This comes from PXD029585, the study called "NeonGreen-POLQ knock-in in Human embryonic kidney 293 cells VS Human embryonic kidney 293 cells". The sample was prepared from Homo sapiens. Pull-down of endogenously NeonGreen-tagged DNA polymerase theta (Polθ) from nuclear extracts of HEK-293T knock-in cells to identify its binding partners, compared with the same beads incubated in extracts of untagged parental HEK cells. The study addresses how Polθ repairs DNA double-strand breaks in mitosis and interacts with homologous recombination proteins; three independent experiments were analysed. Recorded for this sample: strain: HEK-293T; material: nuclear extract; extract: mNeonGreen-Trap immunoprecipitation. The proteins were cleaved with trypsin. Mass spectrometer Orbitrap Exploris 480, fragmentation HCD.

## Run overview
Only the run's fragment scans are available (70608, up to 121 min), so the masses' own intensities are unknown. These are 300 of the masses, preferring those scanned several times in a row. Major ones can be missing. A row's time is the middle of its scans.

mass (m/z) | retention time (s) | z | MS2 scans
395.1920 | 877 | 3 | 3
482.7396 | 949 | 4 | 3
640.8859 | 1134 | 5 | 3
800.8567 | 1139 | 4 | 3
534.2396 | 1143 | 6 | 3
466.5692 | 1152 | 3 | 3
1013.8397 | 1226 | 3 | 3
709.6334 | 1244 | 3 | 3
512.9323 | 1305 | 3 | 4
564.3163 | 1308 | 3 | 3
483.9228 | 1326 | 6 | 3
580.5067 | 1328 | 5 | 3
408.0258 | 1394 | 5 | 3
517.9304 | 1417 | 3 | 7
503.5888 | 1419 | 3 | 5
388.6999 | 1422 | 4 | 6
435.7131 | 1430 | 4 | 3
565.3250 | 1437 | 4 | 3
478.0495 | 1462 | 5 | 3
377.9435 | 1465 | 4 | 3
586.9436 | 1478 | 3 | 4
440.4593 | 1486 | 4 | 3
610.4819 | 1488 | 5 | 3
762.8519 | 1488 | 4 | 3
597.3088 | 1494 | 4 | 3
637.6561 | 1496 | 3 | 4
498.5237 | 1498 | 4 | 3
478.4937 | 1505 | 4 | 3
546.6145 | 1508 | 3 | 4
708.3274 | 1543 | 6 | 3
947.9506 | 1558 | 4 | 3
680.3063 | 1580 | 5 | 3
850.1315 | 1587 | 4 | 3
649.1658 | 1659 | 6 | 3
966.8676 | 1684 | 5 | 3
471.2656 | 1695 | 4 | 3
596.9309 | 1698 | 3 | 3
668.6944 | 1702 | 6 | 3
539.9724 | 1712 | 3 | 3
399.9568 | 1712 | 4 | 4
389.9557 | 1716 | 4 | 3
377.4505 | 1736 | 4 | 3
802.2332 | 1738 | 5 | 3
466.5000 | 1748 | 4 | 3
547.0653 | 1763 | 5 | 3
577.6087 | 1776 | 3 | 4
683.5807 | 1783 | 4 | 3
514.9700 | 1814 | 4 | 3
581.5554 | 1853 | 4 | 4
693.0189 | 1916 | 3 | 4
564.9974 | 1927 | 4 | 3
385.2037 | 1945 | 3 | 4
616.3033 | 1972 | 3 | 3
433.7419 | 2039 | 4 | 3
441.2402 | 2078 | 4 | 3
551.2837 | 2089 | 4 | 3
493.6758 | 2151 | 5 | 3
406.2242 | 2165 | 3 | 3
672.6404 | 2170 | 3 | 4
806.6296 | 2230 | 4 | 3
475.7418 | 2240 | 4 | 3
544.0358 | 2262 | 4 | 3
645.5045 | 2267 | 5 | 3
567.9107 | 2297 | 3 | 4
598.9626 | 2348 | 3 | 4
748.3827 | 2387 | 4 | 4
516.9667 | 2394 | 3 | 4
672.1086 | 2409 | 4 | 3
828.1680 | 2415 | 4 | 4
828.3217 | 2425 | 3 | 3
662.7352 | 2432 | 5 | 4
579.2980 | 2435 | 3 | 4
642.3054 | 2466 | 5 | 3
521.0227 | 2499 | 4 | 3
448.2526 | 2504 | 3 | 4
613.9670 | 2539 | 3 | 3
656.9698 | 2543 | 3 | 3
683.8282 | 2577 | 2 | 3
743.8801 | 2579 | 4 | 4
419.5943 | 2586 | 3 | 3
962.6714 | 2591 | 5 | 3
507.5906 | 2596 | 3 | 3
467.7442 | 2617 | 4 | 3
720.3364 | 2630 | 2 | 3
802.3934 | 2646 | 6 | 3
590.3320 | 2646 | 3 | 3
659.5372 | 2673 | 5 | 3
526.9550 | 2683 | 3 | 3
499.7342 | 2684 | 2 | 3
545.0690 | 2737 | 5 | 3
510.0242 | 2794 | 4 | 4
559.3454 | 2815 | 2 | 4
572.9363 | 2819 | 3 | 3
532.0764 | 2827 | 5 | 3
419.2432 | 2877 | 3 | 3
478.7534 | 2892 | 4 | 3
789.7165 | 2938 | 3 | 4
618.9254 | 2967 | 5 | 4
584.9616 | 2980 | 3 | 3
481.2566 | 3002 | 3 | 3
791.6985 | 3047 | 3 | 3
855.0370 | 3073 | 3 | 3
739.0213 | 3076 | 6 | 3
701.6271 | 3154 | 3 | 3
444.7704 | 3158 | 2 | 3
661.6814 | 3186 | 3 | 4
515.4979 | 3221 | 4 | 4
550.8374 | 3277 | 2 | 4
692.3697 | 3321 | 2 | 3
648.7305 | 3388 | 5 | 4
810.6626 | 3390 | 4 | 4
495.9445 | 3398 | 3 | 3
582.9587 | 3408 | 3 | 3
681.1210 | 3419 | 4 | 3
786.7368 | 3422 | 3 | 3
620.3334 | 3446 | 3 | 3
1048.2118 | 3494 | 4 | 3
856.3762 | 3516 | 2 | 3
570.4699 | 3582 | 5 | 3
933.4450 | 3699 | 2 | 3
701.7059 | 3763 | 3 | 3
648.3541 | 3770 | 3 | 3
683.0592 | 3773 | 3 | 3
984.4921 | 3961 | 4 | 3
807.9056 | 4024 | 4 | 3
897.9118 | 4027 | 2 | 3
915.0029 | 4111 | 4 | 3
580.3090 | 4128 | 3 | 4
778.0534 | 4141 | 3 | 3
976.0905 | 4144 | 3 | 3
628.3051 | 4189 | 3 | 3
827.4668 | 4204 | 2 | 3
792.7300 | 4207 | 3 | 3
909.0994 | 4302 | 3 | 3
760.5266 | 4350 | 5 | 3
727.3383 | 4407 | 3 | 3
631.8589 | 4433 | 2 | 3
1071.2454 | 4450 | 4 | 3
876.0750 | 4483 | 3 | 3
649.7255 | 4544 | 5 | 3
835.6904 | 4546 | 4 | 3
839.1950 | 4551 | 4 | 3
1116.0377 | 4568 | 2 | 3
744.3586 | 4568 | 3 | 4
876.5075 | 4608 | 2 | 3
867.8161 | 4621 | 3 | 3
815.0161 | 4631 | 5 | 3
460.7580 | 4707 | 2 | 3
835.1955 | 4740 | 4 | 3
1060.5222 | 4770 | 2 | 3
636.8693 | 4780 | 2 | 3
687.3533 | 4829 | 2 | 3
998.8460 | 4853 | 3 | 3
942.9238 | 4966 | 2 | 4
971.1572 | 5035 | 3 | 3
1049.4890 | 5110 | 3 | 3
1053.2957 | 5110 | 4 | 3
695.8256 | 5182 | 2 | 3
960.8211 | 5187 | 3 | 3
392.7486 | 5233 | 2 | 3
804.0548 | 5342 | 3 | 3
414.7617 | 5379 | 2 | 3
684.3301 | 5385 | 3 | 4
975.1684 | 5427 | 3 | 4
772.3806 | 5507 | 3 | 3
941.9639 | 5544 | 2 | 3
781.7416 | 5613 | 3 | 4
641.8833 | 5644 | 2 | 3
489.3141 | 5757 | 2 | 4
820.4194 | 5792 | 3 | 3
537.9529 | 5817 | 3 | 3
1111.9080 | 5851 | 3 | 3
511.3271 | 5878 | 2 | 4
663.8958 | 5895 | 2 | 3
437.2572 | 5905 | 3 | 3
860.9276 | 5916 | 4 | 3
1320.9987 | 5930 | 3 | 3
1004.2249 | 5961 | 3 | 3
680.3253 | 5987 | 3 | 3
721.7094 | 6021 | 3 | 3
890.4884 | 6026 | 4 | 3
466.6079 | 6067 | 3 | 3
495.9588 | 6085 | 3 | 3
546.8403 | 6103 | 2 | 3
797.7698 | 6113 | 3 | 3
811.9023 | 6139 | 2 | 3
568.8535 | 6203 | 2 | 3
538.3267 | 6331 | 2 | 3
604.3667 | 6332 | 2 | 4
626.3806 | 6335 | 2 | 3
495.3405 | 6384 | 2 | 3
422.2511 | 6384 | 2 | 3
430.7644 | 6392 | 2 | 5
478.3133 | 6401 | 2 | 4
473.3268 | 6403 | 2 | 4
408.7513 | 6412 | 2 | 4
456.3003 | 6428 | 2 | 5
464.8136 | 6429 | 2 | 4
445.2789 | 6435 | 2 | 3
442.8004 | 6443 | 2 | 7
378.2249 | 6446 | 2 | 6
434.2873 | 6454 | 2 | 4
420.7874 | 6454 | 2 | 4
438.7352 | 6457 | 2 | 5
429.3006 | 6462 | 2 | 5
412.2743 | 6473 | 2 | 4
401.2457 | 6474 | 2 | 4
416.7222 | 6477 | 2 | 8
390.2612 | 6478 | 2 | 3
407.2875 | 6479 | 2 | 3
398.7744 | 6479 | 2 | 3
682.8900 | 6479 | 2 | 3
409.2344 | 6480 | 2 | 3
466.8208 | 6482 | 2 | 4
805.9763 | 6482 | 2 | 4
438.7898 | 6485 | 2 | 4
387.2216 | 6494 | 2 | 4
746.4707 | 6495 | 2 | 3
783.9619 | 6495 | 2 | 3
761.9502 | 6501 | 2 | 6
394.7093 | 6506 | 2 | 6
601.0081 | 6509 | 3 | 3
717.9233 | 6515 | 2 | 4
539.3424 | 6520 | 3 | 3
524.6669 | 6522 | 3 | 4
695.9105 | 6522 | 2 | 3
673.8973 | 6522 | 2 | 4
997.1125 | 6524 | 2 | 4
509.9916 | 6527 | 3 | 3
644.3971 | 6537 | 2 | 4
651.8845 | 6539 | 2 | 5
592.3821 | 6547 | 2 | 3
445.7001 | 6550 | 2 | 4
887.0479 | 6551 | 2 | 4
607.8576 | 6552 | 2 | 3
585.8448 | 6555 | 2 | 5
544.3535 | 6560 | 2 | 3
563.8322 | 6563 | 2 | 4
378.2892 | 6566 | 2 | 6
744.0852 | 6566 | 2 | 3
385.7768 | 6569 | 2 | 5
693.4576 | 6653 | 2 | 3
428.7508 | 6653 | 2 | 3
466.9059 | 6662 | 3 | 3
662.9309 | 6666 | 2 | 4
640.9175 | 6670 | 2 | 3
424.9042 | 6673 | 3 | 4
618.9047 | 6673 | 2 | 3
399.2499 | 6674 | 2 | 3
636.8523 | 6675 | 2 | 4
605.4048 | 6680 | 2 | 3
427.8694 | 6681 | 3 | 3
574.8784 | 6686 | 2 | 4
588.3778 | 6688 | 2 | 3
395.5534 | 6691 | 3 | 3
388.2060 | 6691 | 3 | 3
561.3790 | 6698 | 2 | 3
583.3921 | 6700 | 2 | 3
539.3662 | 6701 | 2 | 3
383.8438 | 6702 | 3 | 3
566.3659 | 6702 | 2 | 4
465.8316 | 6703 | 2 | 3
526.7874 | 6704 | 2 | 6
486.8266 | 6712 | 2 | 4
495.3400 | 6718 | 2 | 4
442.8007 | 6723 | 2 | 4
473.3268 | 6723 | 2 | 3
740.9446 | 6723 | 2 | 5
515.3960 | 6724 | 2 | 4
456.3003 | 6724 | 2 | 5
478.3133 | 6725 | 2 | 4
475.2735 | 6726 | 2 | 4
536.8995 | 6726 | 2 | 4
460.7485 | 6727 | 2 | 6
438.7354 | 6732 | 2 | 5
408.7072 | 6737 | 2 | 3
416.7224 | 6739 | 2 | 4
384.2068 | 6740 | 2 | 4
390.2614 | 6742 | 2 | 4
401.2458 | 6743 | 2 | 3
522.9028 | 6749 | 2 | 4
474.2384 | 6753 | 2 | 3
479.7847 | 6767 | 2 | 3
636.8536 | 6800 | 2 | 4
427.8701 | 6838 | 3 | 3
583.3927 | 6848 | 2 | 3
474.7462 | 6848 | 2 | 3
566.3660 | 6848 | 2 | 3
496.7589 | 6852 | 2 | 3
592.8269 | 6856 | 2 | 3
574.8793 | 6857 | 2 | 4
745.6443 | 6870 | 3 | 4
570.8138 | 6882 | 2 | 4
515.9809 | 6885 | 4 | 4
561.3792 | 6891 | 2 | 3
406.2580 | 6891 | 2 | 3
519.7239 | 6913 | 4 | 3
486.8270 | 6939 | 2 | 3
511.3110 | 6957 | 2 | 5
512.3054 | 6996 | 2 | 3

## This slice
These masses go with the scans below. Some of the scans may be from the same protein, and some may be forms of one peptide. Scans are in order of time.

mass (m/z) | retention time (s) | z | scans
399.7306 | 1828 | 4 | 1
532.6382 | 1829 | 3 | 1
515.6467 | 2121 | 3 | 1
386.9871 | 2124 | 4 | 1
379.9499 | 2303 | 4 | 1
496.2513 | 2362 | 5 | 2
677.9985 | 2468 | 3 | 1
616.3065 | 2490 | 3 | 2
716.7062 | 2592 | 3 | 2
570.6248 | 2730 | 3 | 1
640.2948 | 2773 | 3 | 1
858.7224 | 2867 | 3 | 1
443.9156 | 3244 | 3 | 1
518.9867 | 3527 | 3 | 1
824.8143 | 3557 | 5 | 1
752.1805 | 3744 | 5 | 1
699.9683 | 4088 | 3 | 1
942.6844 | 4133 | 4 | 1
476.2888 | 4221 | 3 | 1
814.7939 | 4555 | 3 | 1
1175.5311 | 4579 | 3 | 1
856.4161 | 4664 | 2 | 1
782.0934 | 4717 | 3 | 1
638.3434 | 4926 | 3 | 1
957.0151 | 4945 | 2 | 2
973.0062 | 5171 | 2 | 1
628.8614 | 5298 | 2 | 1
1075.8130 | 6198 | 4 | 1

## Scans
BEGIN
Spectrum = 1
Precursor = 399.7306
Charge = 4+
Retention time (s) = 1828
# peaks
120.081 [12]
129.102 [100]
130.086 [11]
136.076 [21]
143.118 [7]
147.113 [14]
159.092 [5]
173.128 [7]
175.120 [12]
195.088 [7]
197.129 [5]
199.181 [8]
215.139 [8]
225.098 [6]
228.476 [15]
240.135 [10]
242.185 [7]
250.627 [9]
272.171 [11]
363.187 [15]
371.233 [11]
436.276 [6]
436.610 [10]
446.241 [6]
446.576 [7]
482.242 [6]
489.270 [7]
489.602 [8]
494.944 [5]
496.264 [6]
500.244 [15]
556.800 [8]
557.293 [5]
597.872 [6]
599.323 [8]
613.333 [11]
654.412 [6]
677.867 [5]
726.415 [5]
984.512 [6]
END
Annotation: 147.113 is y1, 363.187 is y3, 500.244 is y4, 250.627 is y4 2+, 613.333 is y5, 726.415 is y6, 984.512 is y8, 556.800 is y9 2+, 677.867 is y11 2+, 494.944 is y12 3+, 242.185 is b2, 371.233 is b3, 129.102 is y1-H2O, 130.086 is y1-NH3, 482.242 is y4-H2O
Top hit: LKEIKEELLHSEK
ID confidence: 99%
Protein: Probable ATP-dependent RNA helicase DDX56 (DDX56, Q9NY93)

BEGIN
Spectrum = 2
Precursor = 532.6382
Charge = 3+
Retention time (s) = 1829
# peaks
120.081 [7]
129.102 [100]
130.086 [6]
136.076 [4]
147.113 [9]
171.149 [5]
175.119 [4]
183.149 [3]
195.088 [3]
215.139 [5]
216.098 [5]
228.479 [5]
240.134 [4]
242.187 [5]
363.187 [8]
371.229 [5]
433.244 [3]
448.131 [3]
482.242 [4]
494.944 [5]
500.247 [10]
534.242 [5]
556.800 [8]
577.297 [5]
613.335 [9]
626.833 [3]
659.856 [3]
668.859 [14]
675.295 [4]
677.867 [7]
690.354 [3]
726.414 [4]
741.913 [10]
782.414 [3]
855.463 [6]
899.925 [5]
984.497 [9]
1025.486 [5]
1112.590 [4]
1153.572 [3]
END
The same neutral mass as scan 1, at another charge and at about the same time. Recurring here: that scan's y3, y4, y5, y6, y8, y9 2+, y11 2+ and y12 3+.
Annotation: 147.113 is y1, 363.187 is y3, 500.247 is y4, 613.335 is y5, 726.414 is y6, 855.463 is y7, 984.497 is y8, 1112.590 is y9, 556.800 is y9 2+, 677.867 is y11 2+, 741.913 is y12 2+, 494.944 is y12 3+, 242.187 is b2, 371.229 is b3, 129.102 is y1-H2O, 130.086 is y1-NH3, 668.859 is y11-H2O 2+
Top hit: LKEIKEELLHSEK
ID confidence: 99%
Protein: Probable ATP-dependent RNA helicase DDX56 (DDX56, Q9NY93)

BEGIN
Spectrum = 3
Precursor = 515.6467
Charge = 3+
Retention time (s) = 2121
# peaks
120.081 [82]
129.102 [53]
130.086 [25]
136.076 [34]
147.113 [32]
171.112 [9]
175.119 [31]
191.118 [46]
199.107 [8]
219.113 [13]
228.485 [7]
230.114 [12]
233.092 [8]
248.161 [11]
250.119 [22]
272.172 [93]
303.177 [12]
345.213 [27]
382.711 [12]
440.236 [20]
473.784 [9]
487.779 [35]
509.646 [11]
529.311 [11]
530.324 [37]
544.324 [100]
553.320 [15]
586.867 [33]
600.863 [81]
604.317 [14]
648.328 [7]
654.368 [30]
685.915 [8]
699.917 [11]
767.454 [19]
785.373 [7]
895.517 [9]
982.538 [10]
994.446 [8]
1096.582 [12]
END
Annotation: 147.113 is y1, 248.161 is y2, 345.213 is y3, 382.711 is b6 2+, 487.779 is b8 2+, 544.324 is b9 2+, 600.863 is b10 2+, 699.917 is b12 2+, 129.102 is y1-H2O, 130.086 is y1-NH3, 509.646 is precursor-H2O 3+
Top hit: QRPRPEPLIIPTK
ID confidence: 99%
Protein: Mitotic deacetylase-associated SANT domain protein (MIDEAS, Q6PJG2)

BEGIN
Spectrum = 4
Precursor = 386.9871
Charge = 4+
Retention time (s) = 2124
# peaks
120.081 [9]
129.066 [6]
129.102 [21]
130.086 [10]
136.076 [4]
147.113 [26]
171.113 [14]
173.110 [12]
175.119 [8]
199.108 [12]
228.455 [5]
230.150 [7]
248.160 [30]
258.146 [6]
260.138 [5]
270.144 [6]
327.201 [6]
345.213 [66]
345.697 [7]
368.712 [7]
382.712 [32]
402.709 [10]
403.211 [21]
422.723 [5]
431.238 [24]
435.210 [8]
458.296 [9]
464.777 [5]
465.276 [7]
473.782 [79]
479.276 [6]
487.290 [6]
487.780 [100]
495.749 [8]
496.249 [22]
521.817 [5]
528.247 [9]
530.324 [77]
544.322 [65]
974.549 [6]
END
Same neutral mass as scan 3, at another charge and at about the same time. Recurring here: scan 3's b6 2+, b8 2+, b9 2+, y1, y2 and y3.
Annotation: 147.113 is y1, 248.160 is y2, 345.213 is y3, 173.110 is y3 2+, 458.296 is y4, 382.712 is b6 2+, 431.238 is b7 2+, 974.549 is b8, 487.780 is b8 2+, 544.322 is b9 2+, 129.102 is y1-H2O, 130.086 is y1-NH3, 230.150 is y2-H2O, 327.201 is y3-H2O, 422.723 is b7-NH3 2+, 171.113 is internal PT-CO, 199.108 is internal PT
Top hit: QRPRPEPLIIPTK
ID confidence: 99%
Protein: Mitotic deacetylase-associated SANT domain protein (MIDEAS, Q6PJG2)

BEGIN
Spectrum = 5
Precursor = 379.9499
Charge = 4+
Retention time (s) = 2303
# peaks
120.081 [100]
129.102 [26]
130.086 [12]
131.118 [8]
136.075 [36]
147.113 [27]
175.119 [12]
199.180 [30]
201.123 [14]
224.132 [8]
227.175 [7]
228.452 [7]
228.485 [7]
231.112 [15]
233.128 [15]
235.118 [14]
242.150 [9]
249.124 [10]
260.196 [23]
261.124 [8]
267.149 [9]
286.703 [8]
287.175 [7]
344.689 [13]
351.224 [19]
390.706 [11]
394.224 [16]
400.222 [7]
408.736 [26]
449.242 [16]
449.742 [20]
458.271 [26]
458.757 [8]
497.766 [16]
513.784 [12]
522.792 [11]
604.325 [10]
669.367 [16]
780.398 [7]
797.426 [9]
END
Annotation: 147.113 is y1, 260.196 is y2, 449.242 is y7 2+, 497.766 is y8 2+, 129.102 is y1-H2O, 130.086 is y1-NH3, 201.123 is a2, 120.081 is Imm-F
Top hit: VEFFPHQEKDIK
ID confidence: 90%
Protein: RNA-binding protein 26 (RBM26, Q5T8P6)

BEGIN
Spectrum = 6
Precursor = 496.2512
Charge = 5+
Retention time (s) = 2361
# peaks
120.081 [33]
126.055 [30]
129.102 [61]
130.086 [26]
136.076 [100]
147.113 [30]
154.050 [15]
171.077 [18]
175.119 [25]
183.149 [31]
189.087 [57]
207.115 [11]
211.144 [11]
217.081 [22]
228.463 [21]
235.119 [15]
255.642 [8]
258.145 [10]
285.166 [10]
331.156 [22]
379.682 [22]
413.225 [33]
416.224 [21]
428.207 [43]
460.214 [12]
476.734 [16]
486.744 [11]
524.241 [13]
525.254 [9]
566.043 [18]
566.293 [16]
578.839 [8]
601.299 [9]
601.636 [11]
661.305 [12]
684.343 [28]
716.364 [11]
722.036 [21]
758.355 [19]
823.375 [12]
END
Annotation: none
Top hit: no peptide assigned

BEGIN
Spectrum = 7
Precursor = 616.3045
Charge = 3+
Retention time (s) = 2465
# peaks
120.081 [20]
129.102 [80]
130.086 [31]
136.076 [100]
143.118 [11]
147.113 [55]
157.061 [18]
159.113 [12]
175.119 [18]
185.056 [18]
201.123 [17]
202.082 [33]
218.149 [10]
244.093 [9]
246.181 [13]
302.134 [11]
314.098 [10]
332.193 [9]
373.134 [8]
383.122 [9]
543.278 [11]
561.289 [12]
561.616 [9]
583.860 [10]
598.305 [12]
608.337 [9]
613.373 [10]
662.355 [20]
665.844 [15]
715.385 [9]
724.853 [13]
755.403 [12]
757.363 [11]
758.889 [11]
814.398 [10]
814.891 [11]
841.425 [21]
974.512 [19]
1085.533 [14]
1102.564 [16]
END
Annotation: 147.113 is y1, 246.181 is y2, 974.512 is y8, 1102.564 is y9, 608.337 is y10 2+, 665.844 is y11 2+, 715.385 is y12 2+, 758.889 is y13 2+, 202.082 is b2, 129.102 is y1-H2O, 130.086 is y1-NH3, 1085.533 is y9-NH3, 543.278 is y9-NH3 2+, 814.398 is y14-H2O 2+, 814.891 is y14-NH3 2+, 185.056 is b2-NH3, 314.098 is b3-NH3, 302.134 is internal SVD, 373.134 is internal DQE
Top hit: SNESVDIQDQEEKVVK
ID confidence: 99%
Protein: Telomere-associated protein RIF1 (RIF1, Q5UIP0)

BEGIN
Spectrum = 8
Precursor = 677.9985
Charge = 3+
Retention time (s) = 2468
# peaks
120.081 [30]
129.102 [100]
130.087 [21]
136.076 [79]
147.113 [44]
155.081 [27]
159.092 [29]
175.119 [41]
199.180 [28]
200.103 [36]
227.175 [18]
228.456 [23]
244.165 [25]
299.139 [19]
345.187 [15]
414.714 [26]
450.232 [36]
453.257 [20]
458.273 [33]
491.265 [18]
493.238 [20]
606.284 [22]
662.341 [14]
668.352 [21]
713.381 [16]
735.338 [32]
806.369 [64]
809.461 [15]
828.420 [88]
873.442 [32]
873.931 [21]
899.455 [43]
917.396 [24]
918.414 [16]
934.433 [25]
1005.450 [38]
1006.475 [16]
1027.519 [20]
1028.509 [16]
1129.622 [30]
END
Annotation: 147.113 is y1, 491.265 is y4, 606.284 is y5, 735.338 is y6, 806.369 is y7, 934.433 is y8, 345.187 is b3, 458.273 is b4, 828.420 is b8, 414.714 is b8 2+, 899.455 is b9, 450.232 is b9 2+, 1027.519 is b10, 129.102 is y1-H2O, 130.087 is y1-NH3, 917.396 is y8-NH3, 155.081 is internal PG, 200.103 is internal AQ
Top hit: STRIPGTDAQAQAEDMNVK
ID confidence: 99%
Protein: Mitotic deacetylase-associated SANT domain protein (MIDEAS, Q6PJG2)

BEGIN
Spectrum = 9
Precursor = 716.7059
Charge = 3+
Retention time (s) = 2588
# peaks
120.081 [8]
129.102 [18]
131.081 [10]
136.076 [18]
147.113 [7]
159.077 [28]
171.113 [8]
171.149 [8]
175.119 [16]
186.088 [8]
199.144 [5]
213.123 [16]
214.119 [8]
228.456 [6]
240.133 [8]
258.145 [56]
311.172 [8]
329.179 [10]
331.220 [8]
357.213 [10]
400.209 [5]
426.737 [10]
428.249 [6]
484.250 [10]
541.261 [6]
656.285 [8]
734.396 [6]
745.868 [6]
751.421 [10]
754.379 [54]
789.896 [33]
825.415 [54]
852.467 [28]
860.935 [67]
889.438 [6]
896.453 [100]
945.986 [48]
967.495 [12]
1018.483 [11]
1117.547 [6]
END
Annotation: 175.119 is y1, 331.220 is y2, 751.421 is y6, 852.467 is y7, 426.737 is y7 2+, 967.495 is y8, 484.250 is y8 2+, 754.379 is y14 2+, 789.896 is y15 2+, 825.415 is y16 2+, 860.935 is y17 2+, 896.453 is y18 2+, 945.986 is y19 2+, 159.077 is b2, 258.145 is b3, 357.213 is b4, 428.249 is b5, 734.396 is y6-NH3, 745.868 is y14-NH3 2+, 240.133 is b3-H2O, 131.081 is a2, 171.113 is internal AV, 171.149 is internal VV-CO, 199.144 is internal VV, 214.119 is internal AAA, 311.172 is internal AAAP, 541.261 is internal PASVAD
Top hit: SAVVAAAAPASVADDTPPPERR
ID confidence: 99%
Protein: CXXC-type zinc finger protein 5 (CXXC5, Q7LFL8)

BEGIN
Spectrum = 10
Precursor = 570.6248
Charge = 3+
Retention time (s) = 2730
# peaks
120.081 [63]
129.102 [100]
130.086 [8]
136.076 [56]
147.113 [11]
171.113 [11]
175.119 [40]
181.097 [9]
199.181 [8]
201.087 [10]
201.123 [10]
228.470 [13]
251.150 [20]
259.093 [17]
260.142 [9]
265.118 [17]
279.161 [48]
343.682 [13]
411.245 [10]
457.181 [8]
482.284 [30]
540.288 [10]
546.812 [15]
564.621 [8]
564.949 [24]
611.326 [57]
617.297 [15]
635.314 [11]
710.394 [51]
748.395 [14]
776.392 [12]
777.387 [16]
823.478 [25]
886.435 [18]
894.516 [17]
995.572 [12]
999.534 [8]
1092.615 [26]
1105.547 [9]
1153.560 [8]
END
Annotation: 175.119 is y1, 279.161 is y4 2+, 343.682 is y5 2+, 777.387 is y12 2+, 635.314 is b5, 748.395 is b6, 1153.560 is b9, 540.288 is y4-NH3, 617.297 is b5-H2O, 564.621 is precursor-H2O 3+, 564.949 is precursor-NH3 3+, 120.081 is Imm-F
Top hit: RTFETIFEEPRER
ID confidence: 99%
Protein: Proline-rich protein 14 (PRR14, Q9BWN1)
Apparently also in the isolation window: MKEEVPTALVEAHVR (3+), giving 260.142 is b2, 411.245 is y3, 482.284 is y4, 611.326 is y5, 710.394 is y6, 823.478 is y7, 886.435 is b8, 894.516 is y8, 1092.615 is y10

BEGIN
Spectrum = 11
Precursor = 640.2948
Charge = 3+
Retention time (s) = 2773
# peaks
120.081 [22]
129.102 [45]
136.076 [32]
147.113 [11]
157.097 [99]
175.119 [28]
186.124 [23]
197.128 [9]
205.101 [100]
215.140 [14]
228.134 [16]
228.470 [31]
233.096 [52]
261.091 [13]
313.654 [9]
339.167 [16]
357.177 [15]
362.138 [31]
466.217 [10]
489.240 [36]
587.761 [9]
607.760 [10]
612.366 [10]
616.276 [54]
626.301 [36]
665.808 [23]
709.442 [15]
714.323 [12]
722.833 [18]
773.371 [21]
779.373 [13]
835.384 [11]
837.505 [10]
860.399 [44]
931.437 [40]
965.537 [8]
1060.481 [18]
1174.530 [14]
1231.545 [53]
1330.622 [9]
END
Annotation: 175.119 is y1, 489.240 is y4, 626.301 is y5, 313.654 is y5 2+, 773.371 is y6, 860.399 is y7, 931.437 is y8, 1060.481 is y9, 1174.530 is y10, 587.761 is y10 2+, 1231.545 is y11, 616.276 is y11 2+, 1330.622 is y12, 665.808 is y12 2+, 722.833 is y13 2+, 779.373 is y14 2+, 233.096 is b2, 362.138 is b3, 607.760 is y11-NH3 2+, 714.323 is y13-NH3 2+, 835.384 is y15-NH3 2+, 205.101 is a2, 129.102 is internal VG-CO, 157.097 is internal VG, 228.134 is internal LN, 261.091 is internal ME, 339.167 is internal ELN-H2O, 357.177 is internal ELN, 120.081 is Imm-F
Top hit: TMELNVGNEASFHGQER
ID confidence: 99%
Protein: Telomere-associated protein RIF1 (RIF1, Q5UIP0)

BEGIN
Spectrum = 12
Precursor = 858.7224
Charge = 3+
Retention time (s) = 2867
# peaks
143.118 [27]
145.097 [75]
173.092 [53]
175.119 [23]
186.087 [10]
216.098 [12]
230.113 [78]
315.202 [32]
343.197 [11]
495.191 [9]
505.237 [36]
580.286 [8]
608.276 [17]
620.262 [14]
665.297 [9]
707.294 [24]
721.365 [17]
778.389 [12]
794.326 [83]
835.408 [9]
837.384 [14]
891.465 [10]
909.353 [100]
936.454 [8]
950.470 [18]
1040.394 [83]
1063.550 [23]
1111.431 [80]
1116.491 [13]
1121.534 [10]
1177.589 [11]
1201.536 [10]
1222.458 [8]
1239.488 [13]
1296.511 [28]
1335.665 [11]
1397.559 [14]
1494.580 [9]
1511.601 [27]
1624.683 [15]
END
Annotation: 175.119 is y1, 505.237 is y4, 620.262 is y5, 707.294 is y6, 794.326 is y7, 909.353 is y8, 1040.394 is y9, 1111.431 is y10, 1239.488 is y11, 1296.511 is y12, 1397.559 is y13, 1511.601 is y14, 1624.683 is y15, 1116.491 is y21 2+, 1201.536 is y23 2+, 173.092 is b2, 230.113 is b3, 343.197 is b4, 837.384 is b9, 950.470 is b10, 1063.550 is b11, 1177.589 is b12, 1335.665 is b14, 1222.458 is y11-NH3, 1494.580 is y14-NH3, 145.097 is a2, 315.202 is a4, 186.087 is internal NA, 216.098 is internal NT
Top hit: TAGINADGHLINTGQAMDSSDNSER
ID confidence: 99%
Protein: Transcription factor Sp3 (SP3, Q02447)

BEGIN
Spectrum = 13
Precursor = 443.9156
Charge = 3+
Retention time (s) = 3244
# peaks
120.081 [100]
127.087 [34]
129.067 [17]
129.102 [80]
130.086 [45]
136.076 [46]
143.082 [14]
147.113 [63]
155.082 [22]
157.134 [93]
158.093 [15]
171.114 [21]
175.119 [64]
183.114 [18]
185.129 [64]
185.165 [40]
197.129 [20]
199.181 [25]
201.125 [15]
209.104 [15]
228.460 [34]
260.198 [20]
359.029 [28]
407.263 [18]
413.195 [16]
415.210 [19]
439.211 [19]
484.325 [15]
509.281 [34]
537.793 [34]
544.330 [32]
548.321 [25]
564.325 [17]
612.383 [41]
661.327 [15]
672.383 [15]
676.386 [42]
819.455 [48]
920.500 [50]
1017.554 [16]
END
Annotation: 147.113 is y1, 260.198 is y2, 407.263 is y3, 544.330 is y4, 672.383 is y5, 819.455 is y6, 920.500 is y7, 1017.554 is y8, 509.281 is y8 2+, 537.793 is y9 2+, 185.129 is b2, 129.102 is y1-H2O, 130.086 is y1-NH3, 157.134 is a2, 127.087 is internal GP-CO, 129.067 is internal AG, 143.082 is internal AA, 155.082 is internal GP, 413.195 is internal FQH, 120.081 is Imm-F
Top hit: LAAGPTFQHFLK
ID confidence: 99%
Protein: Mitochondrial tRNA methylthiotransferase CDK5RAP1 (CDK5RAP1, Q96SZ6)

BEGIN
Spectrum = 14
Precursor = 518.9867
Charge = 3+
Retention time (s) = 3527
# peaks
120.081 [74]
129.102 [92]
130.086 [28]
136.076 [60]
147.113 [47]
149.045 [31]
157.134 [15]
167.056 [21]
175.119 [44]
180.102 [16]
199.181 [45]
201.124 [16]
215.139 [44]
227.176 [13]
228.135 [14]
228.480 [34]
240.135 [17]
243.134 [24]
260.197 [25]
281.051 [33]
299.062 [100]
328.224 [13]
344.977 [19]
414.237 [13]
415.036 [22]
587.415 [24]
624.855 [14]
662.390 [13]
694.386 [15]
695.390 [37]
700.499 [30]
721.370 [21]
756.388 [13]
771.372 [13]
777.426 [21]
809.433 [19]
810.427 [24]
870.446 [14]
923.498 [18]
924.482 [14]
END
Annotation: 147.113 is y1, 260.197 is y2, 587.415 is y5, 700.499 is y6, 756.388 is b7, 129.102 is y1-H2O, 130.086 is y1-NH3, 240.135 is b2-H2O
Top hit: KEKPGSEVLTLLLK
ID confidence: 90%
Protein: Telomere-associated protein RIF1 (RIF1, Q5UIP0)

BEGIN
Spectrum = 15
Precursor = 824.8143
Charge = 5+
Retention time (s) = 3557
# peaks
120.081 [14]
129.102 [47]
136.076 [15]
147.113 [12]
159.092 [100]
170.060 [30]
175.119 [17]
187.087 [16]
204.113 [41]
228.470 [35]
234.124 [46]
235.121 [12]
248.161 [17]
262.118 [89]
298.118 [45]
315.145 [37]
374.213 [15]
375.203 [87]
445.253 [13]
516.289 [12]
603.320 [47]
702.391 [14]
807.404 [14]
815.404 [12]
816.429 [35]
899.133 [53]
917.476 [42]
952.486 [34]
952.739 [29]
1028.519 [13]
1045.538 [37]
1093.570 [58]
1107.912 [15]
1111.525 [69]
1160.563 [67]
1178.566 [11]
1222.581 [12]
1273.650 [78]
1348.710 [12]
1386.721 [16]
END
Annotation: 147.113 is y1, 248.161 is y2, 1093.570 is y10, 899.133 is y23 3+, 315.145 is b2, 129.102 is y1-H2O, 298.118 is b2-NH3, 1222.581 is b11-NH3, 120.081 is Imm-F, 136.076 is Imm-Y, 159.092 is Imm-W
Top hit: WQPTASEPVKDADPHFHHFLLSQTEKPAVCYQAITK
ID confidence: 60%
Lower-ranked matches: something unlisted (prob. 40%)
Protein: Cytokine-like nuclear factor N-PAC (GLYR1, Q49A26), if the peptide is right
Apparently also in the isolation window: NFILDQTNVSAAAQR (2+), giving 175.119 is y1, 262.118 is b2, 374.213 is y3, 375.203 is b3, 445.253 is y4, 516.289 is y5, 603.320 is y6, 702.391 is y7, 816.429 is y8, 917.476 is y9, 1045.538 is b9, 1160.563 is y11, 1273.650 is y12

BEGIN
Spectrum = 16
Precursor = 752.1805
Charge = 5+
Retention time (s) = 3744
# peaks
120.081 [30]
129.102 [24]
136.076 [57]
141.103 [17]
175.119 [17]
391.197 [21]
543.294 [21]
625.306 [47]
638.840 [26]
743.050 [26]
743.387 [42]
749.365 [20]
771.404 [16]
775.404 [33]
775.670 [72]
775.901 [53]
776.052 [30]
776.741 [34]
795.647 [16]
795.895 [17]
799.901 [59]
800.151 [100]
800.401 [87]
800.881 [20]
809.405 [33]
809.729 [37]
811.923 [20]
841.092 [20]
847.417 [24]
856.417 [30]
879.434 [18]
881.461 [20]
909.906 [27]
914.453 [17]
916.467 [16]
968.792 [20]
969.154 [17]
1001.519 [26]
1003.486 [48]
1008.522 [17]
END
Annotation: none
Top hit: unidentified

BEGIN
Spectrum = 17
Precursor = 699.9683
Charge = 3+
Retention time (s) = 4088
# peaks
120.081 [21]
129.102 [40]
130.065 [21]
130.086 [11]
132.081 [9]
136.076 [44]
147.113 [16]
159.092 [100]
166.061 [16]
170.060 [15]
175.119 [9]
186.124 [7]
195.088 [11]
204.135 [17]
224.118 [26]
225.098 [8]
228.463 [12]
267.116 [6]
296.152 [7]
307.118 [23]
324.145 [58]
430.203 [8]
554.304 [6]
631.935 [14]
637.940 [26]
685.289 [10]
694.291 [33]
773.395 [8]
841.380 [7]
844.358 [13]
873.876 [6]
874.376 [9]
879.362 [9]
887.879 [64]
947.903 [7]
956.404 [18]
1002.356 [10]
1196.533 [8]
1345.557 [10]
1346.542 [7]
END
Annotation: none
Top hit: unassigned

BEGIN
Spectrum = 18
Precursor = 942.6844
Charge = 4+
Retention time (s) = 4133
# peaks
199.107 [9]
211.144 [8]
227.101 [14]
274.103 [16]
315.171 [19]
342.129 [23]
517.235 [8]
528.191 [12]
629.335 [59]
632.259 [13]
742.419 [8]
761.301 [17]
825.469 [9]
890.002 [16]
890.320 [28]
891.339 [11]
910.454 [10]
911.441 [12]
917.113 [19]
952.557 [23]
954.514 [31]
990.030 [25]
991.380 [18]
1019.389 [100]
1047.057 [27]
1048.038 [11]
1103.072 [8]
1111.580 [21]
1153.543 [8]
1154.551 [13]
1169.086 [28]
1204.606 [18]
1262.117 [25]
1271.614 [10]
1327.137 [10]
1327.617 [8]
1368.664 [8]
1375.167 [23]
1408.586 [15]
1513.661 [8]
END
Annotation: 629.335 is y6, 315.171 is y6 2+, 742.419 is y7, 952.557 is y9, 825.469 is y15 2+, 954.514 is y17 2+, 990.030 is y18 2+, 1047.057 is y19 2+, 1111.580 is y20 2+, 1169.086 is y21 2+, 1204.606 is y22 2+, 1262.117 is y23 2+, 1375.167 is y25 2+, 917.113 is y25 3+, 517.235 is b5, 632.259 is b6, 761.301 is b7, 1019.389 is b9, 1408.586 is b25 2+, 1513.661 is b27 2+, 199.107 is internal EP-CO, 211.144 is internal PL, 227.101 is internal EP, 274.103 is internal TGD, 342.129 is internal PED, 528.191 is internal PEDAD
Top hit: SRTGDDEEEPEDADENAEEELLRGEPLLPAGTQR
ID confidence: 90%
Protein: Putative GTP-binding protein 6 (GTPBP6, O43824)

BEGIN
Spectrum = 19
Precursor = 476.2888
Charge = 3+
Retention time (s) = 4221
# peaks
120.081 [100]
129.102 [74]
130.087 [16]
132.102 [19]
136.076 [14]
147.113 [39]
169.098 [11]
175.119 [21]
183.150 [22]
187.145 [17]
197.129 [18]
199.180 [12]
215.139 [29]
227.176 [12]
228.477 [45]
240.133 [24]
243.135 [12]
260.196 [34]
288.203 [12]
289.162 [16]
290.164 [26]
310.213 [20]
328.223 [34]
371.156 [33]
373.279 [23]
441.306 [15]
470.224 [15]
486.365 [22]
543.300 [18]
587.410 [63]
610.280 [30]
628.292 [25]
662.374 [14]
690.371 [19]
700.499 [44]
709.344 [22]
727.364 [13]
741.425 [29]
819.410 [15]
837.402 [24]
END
Relative to scan 14, the neutral mass is about 128.09 Da lighter. The peaks in common include scan 14's y1, y2, y5 and y6. Shifted by that mass: scan 14's b7 to 628.292 (b6 here).
Annotation: 147.113 is y1, 260.196 is y2, 373.279 is y3, 187.145 is y3 2+, 486.365 is y4, 587.410 is y5, 700.499 is y6, 628.292 is b6, 727.364 is b7, 129.102 is y1-H2O, 130.087 is y1-NH3, 240.133 is b2-H2O, 169.098 is b3-H2O 2+, 610.280 is b6-H2O, 709.344 is b7-H2O, 310.213 is internal LTL-H2O, 328.223 is internal LTL, 371.156 is internal PGSE, 441.306 is internal LTLL, 470.224 is internal PGSEV
Top hit: EKPGSEVLTLLLK
ID confidence: 99%
Protein: Telomere-associated protein RIF1 (RIF1, Q5UIP0)

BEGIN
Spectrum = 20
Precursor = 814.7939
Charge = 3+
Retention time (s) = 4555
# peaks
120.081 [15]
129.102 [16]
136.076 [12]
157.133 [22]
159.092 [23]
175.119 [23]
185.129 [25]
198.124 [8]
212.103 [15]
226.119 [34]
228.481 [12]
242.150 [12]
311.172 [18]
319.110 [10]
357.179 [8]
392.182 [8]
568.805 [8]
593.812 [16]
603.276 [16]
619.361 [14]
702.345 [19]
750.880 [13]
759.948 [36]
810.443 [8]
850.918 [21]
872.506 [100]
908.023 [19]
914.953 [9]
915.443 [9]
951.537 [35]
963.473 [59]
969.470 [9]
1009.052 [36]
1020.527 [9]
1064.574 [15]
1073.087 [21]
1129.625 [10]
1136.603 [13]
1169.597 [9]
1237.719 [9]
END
Annotation: 175.119 is y1, 1237.719 is y10, 619.361 is y10 2+, 759.948 is y13 2+, 872.506 is y15 2+, 908.023 is y16 2+, 951.537 is y17 2+, 1009.052 is y18 2+, 1073.087 is y19 2+, 1129.625 is y20 2+, 185.129 is b2, 1064.574 is y19-NH3 2+, 157.133 is a2, 198.124 is internal PQ-CO, 226.119 is internal PQ, 242.150 is internal LQ, 357.179 is internal LQD, 120.081 is Imm-F
Top hit: ALLQDSAPQPALPQVQIPFPRR
ID confidence: 90%
Protein: Mitotic deacetylase-associated SANT domain protein (MIDEAS, Q6PJG2)

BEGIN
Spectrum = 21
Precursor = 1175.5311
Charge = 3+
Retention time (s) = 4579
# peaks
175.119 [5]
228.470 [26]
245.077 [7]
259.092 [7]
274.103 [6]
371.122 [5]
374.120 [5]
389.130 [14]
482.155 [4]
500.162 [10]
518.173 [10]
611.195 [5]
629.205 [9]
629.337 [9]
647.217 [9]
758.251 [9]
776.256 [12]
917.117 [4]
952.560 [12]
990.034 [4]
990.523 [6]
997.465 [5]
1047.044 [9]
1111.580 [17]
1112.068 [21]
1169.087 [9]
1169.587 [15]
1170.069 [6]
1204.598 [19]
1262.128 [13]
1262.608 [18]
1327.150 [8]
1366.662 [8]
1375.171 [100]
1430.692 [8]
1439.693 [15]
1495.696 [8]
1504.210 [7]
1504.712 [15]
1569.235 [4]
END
Compared with scan 18, this peptide measures about 243.14 Da lighter. Shared peaks include that scan's y9, y18 2+, y19 2+, y20 2+, y21 2+, y22 2+, y23 2+ and y25 2+. Moved by the same mass: scan 18's b5 to 274.103 (b3 here), b6 to 389.130 (b4 here), b7 to 518.173 (b5 here), b9 to 776.256 (b7 here).
Annotation: 175.119 is y1, 629.337 is y6, 952.560 is y9, 990.034 is y18 2+, 1047.044 is y19 2+, 1111.580 is y20 2+, 1169.087 is y21 2+, 1204.598 is y22 2+, 1262.128 is y23 2+, 1375.171 is y25 2+, 1439.693 is y26 2+, 1504.210 is y27 2+, 274.103 is b3, 389.130 is b4, 518.173 is b5, 647.217 is b6, 776.256 is b7, 1366.662 is y25-NH3 2+, 1430.692 is y26-H2O 2+, 1495.696 is y27-NH3 2+, 371.122 is b4-H2O, 500.162 is b5-H2O, 629.205 is b6-H2O, 758.251 is b7-H2O, 245.077 is internal DE, 259.092 is internal EE, 374.120 is internal DEE, 1169.587 is y21 2+ isotope, 1504.712 is y27 2+ isotope
Top hit: TGDDEEEPEDADENAEEELLRGEPLLPAGTQR
ID confidence: 90%
Protein: Putative GTP-binding protein 6 (GTPBP6, O43824)

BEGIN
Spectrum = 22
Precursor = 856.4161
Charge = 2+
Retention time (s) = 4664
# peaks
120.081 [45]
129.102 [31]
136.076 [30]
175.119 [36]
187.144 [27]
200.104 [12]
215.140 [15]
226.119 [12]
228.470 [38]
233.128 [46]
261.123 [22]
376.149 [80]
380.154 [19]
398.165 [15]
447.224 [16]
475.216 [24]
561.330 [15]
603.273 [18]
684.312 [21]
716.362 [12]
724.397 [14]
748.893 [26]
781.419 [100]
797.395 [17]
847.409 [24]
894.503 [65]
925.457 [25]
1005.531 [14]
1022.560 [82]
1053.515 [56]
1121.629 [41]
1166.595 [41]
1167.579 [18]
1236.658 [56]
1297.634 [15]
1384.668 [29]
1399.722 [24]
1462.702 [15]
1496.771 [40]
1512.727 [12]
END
Annotation: 175.119 is y1, 684.312 is y6, 797.395 is y7, 925.457 is y8, 1053.515 is y9, 1166.595 is y10, 1297.634 is y11, 1384.668 is y12, 1512.727 is y13, 200.104 is b2, 398.165 is b4-NH3, 847.409 is precursor-H2O 2+, 136.076 is Imm-Y
Top hit: QAQSMIQQLATYCAR
ID confidence: 99%
Protein: Probable ATP-dependent RNA helicase DDX56 (DDX56, Q9NY93)
Apparently also in the isolation window: ITPYDVQLGYSVLSR (2+), giving 215.140 is b2, 724.397 is y6, 781.419 is y7, 894.503 is y8, 1022.560 is y9, 1121.629 is y10, 1236.658 is y11, 1399.722 is y12, 1496.771 is y13

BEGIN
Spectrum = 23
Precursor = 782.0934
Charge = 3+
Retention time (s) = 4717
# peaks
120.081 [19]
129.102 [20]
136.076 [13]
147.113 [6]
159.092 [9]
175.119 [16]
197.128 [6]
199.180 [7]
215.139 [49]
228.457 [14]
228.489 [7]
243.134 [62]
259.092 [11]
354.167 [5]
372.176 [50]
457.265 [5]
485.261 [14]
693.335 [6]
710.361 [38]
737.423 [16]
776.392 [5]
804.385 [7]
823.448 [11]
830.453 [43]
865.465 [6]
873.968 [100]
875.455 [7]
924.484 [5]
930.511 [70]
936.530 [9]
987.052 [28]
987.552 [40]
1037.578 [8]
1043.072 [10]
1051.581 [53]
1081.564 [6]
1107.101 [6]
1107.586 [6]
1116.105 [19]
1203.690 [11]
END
Annotation: 175.119 is y1, 710.361 is y5, 823.448 is y6, 936.530 is y7, 1203.690 is y10, 737.423 is y12 2+, 830.453 is y14 2+, 873.968 is y15 2+, 930.511 is y16 2+, 987.052 is y17 2+, 1051.581 is y18 2+, 1116.105 is y19 2+, 243.134 is b2, 372.176 is b3, 485.261 is b4, 693.335 is y5-NH3, 1107.586 is y19-NH3 2+, 354.167 is b3-H2O, 215.139 is a2, 457.265 is a4, 259.092 is internal EE, 120.081 is Imm-F, 136.076 is Imm-Y, 987.552 is y17 2+ isotope
Top hit: IEELLSGENRGPILLPYQFR
ID confidence: 99%
Protein: Probable ATP-dependent RNA helicase DDX56 (DDX56, Q9NY93)

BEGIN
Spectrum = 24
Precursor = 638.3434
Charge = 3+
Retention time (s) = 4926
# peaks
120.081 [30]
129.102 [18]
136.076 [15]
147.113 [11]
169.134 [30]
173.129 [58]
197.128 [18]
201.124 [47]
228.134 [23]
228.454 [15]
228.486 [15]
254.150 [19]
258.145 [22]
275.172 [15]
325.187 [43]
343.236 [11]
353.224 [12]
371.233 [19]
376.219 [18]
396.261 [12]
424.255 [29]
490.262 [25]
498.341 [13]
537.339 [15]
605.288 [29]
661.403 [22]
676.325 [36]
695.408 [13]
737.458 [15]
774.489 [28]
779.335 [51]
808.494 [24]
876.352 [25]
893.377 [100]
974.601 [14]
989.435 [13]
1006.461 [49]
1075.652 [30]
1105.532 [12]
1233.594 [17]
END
Annotation: 147.113 is y1, 275.172 is y3, 376.219 is y4, 490.262 is y5, 605.288 is y6, 676.325 is y7, 779.335 is y8, 893.377 is y9, 1006.461 is y10, 1105.532 is y11, 1233.594 is y13, 201.124 is b2, 371.233 is b4, 737.458 is b8, 808.494 is b9, 129.102 is y1-H2O, 258.145 is y3-NH3, 876.352 is y9-NH3, 989.435 is y10-NH3, 353.224 is b4-H2O, 173.129 is a2, 343.236 is a4, 169.134 is internal PV-CO, 197.128 is internal PV, 228.134 is internal IN, 254.150 is internal PVG, 325.187 is internal PVGA, 424.255 is internal PVGAV, 537.339 is internal PVGAVI
Top hit: ISLGLPVGAVINCADNTGAK
ID confidence: 99%
Protein: Large ribosomal subunit protein uL14 (RPL23, P62829)
Apparently also in the isolation window: TVTSILYPLLR (2+), giving 498.341 is y4, 661.403 is y5, 774.489 is y6, 974.601 is y8, 1075.652 is y9

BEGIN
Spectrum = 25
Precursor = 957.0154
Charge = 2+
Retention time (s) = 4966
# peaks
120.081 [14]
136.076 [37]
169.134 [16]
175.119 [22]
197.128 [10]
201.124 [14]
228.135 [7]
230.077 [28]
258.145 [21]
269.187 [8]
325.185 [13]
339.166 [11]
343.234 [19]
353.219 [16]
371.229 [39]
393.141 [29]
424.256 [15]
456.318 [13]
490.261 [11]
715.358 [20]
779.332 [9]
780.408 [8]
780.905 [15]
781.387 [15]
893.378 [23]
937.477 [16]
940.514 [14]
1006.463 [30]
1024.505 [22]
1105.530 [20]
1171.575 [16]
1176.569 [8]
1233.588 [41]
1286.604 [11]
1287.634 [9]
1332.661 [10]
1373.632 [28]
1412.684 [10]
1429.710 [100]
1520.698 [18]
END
The same neutral mass as scan 24, in a different charge state. Recurring here: scan 24's b2, b4, y5, y8, y9, y10, y11 and y13.
Annotation: 490.261 is y5, 779.332 is y8, 893.378 is y9, 1006.463 is y10, 1105.530 is y11, 1176.569 is y12, 1233.588 is y13, 1332.661 is y14, 1429.710 is y15, 715.358 is y15 2+, 201.124 is b2, 371.229 is b4, 258.145 is y3-NH3, 1412.684 is y15-NH3, 353.219 is b4-H2O, 343.234 is a4, 169.134 is internal PV-CO, 197.128 is internal PV, 228.135 is internal IN, 230.077 is internal DN, 325.185 is internal PVGA, 424.256 is internal PVGAV
Top hit: ISLGLPVGAVINCADNTGAK
ID confidence: 98%
Protein: Large ribosomal subunit protein uL14 (RPL23, P62829)

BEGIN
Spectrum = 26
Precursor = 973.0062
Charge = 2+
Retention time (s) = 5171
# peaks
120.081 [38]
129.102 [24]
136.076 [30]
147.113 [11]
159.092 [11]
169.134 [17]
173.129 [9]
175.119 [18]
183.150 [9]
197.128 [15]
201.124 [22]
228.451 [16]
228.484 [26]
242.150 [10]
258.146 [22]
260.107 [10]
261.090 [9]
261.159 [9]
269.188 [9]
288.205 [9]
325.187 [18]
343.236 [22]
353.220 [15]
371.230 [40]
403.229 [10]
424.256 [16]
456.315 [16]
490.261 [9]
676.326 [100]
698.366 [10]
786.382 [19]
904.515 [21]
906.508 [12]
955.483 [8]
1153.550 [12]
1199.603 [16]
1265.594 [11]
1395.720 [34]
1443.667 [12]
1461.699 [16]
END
Annotation: 147.113 is y1, 490.261 is y5, 676.326 is y7, 1265.594 is y13, 1461.699 is y15, 201.124 is b2, 371.230 is b4, 129.102 is y1-H2O, 258.146 is y3-NH3, 353.220 is b4-H2O, 173.129 is a2, 343.236 is a4, 325.187 is internal PVGA, 424.256 is internal PVGAV
Top hit: ISLGLPVGAVINC(diox)ADNTGAK
ID confidence: 35%
Lower-ranked matches: something unlisted (prob. 65%)
Protein: Large ribosomal subunit protein uL14 (RPL23, P62829), if the peptide is right

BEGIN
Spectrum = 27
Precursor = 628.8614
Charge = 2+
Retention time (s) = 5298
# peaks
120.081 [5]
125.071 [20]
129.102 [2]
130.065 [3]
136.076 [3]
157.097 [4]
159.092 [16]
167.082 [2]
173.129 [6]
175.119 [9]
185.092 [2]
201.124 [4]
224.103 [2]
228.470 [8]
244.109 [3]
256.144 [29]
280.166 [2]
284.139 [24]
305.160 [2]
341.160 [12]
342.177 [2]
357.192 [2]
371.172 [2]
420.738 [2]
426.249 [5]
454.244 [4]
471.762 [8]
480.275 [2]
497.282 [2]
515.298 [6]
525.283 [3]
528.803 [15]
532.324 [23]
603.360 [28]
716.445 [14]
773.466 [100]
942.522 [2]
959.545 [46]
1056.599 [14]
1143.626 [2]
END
Annotation: 175.119 is y1, 532.324 is y4, 603.360 is y5, 716.445 is y6, 773.466 is y7, 959.545 is y8, 480.275 is y8 2+, 1056.599 is y9, 528.803 is y9 2+, 1143.626 is y10, 201.124 is b2, 305.160 is y2-NH3, 515.298 is y4-NH3, 942.522 is y8-NH3, 471.762 is y8-NH3 2+, 280.166 is b3-H2O, 173.129 is a2, 157.097 is internal SP-CO, 167.082 is internal SP-H2O, 185.092 is internal SP, 244.109 is internal WG, 256.144 is internal PW-CO, 284.139 is internal PW, 341.160 is internal PWG, 357.192 is internal WGL, 371.172 is internal SPW, 454.244 is internal PWGL, 525.283 is internal PWGLA, 120.081 is Imm-F, 159.092 is Imm-W
Top hit: LSPWGLAPLFR
ID confidence: 99%
Protein: Proline-rich protein 14 (PRR14, Q9BWN1)

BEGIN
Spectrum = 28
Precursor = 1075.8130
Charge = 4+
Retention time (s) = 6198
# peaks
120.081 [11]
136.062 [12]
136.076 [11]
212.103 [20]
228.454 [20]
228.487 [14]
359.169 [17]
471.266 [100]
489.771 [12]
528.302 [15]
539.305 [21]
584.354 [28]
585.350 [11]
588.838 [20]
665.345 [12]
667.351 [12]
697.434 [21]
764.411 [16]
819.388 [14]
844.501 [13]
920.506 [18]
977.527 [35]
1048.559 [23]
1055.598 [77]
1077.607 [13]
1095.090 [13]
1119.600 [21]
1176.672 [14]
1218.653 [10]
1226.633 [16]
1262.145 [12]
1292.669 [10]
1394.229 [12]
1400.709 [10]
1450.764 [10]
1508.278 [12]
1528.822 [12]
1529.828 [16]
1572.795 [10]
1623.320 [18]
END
Annotation: 471.266 is y4, 584.354 is y5, 697.434 is y6, 844.501 is y7, 1055.598 is y9, 528.302 is y9 2+, 1400.709 is y12, 1226.633 is y22 2+, 1262.145 is y23 2+, 667.351 is b6, 764.411 is b7, 489.771 is b9 2+, 1077.607 is b10, 539.305 is b10 2+, 1176.672 is b11, 588.838 is b11 2+, 1095.090 is b20 2+, 1394.229 is b26 2+, 1450.764 is b27 2+, 1508.278 is b28 2+, 1572.795 is b29 2+, 1623.320 is b30 2+, 1218.653 is b23-H2O 2+, 212.103 is internal PN, 359.169 is internal PNF, 120.081 is Imm-F
Top hit: VDRAPQPTLVVMLEDIASPRPPAEGFIDETPNFIIPAQR
ID confidence: 90%
Protein: Proline-rich protein 14 (PRR14, Q9BWN1)

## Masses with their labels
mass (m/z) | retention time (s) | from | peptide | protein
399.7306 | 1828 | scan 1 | LKEIKEELLHSEK | DDX56
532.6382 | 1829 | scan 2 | LKEIKEELLHSEK | DDX56
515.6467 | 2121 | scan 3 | QRPRPEPLIIPTK | MIDEAS
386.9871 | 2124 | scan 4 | QRPRPEPLIIPTK | MIDEAS
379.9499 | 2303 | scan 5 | VEFFPHQEKDIK | RBM26
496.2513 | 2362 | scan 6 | no label | -
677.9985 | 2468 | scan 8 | STRIPGTDAQAQAEDMNVK | MIDEAS
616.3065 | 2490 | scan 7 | SNESVDIQDQEEKVVK | RIF1
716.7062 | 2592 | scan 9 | SAVVAAAAPASVADDTPPPERR | CXXC5
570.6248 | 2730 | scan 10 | RTFETIFEEPRER | PRR14
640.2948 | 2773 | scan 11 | TMELNVGNEASFHGQER | RIF1
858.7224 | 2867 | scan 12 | TAGINADGHLINTGQAMDSSDNSER | SP3
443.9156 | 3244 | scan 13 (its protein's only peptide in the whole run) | LAAGPTFQHFLK | CDK5RAP1 (rests on one peptide)
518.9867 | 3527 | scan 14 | KEKPGSEVLTLLLK | RIF1
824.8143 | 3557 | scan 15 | WQPTASEPVKDADPHFHHFLLSQTEKPAVCYQAITK (uncertain) | GLYR1, if the peptide is right
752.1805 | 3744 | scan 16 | no label | -
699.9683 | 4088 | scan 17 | no label | -
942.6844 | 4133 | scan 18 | SRTGDDEEEPEDADENAEEELLRGEPLLPAGTQR | GTPBP6
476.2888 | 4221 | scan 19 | EKPGSEVLTLLLK | RIF1
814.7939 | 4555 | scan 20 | ALLQDSAPQPALPQVQIPFPRR | MIDEAS
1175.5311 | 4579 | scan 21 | TGDDEEEPEDADENAEEELLRGEPLLPAGTQR | GTPBP6
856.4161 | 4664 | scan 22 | QAQSMIQQLATYCAR | DDX56
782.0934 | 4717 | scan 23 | IEELLSGENRGPILLPYQFR | DDX56
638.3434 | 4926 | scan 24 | ISLGLPVGAVINCADNTGAK | RPL23
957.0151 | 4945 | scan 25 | ISLGLPVGAVINCADNTGAK | RPL23
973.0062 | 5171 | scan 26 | ISLGLPVGAVINC(diox)ADNTGAK (only a guess) | RPL23, if the peptide is right
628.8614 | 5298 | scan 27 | LSPWGLAPLFR | PRR14
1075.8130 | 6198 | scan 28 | VDRAPQPTLVVMLEDIASPRPPAEGFIDETPNFIIPAQR | PRR14

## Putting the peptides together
- Scans 1, 2, 22 and 23: 3 peptides of Probable ATP-dependent RNA helicase DDX56 (DDX56, Q9NY93). These scans cover residues 97-111, 400-419 and 447-459 of its 547 residues.
- Scans 3, 4, 8 and 20: 3 peptides of Mitotic deacetylase-associated SANT domain protein (MIDEAS, Q6PJG2). These scans cover residues 324-345, 572-590 and 602-614 of its 1045 residues.
- Scans 7, 11, 14 and 19: 4 peptides of Telomere-associated protein RIF1 (RIF1, Q5UIP0). These scans cover residues 519-532, 1576-1591 and 1916-1932 of its 2472 residues.
- Scans 10, 27 and 28: 3 peptides of Proline-rich protein 14 (PRR14, Q9BWN1). These scans cover residues 145-183, 241-251 and 493-505 of its 585 residues.
- Scans 18 and 21: 2 peptides of Putative GTP-binding protein 6 (GTPBP6, O43824). These scans cover residues 64-97 of its 516 residues.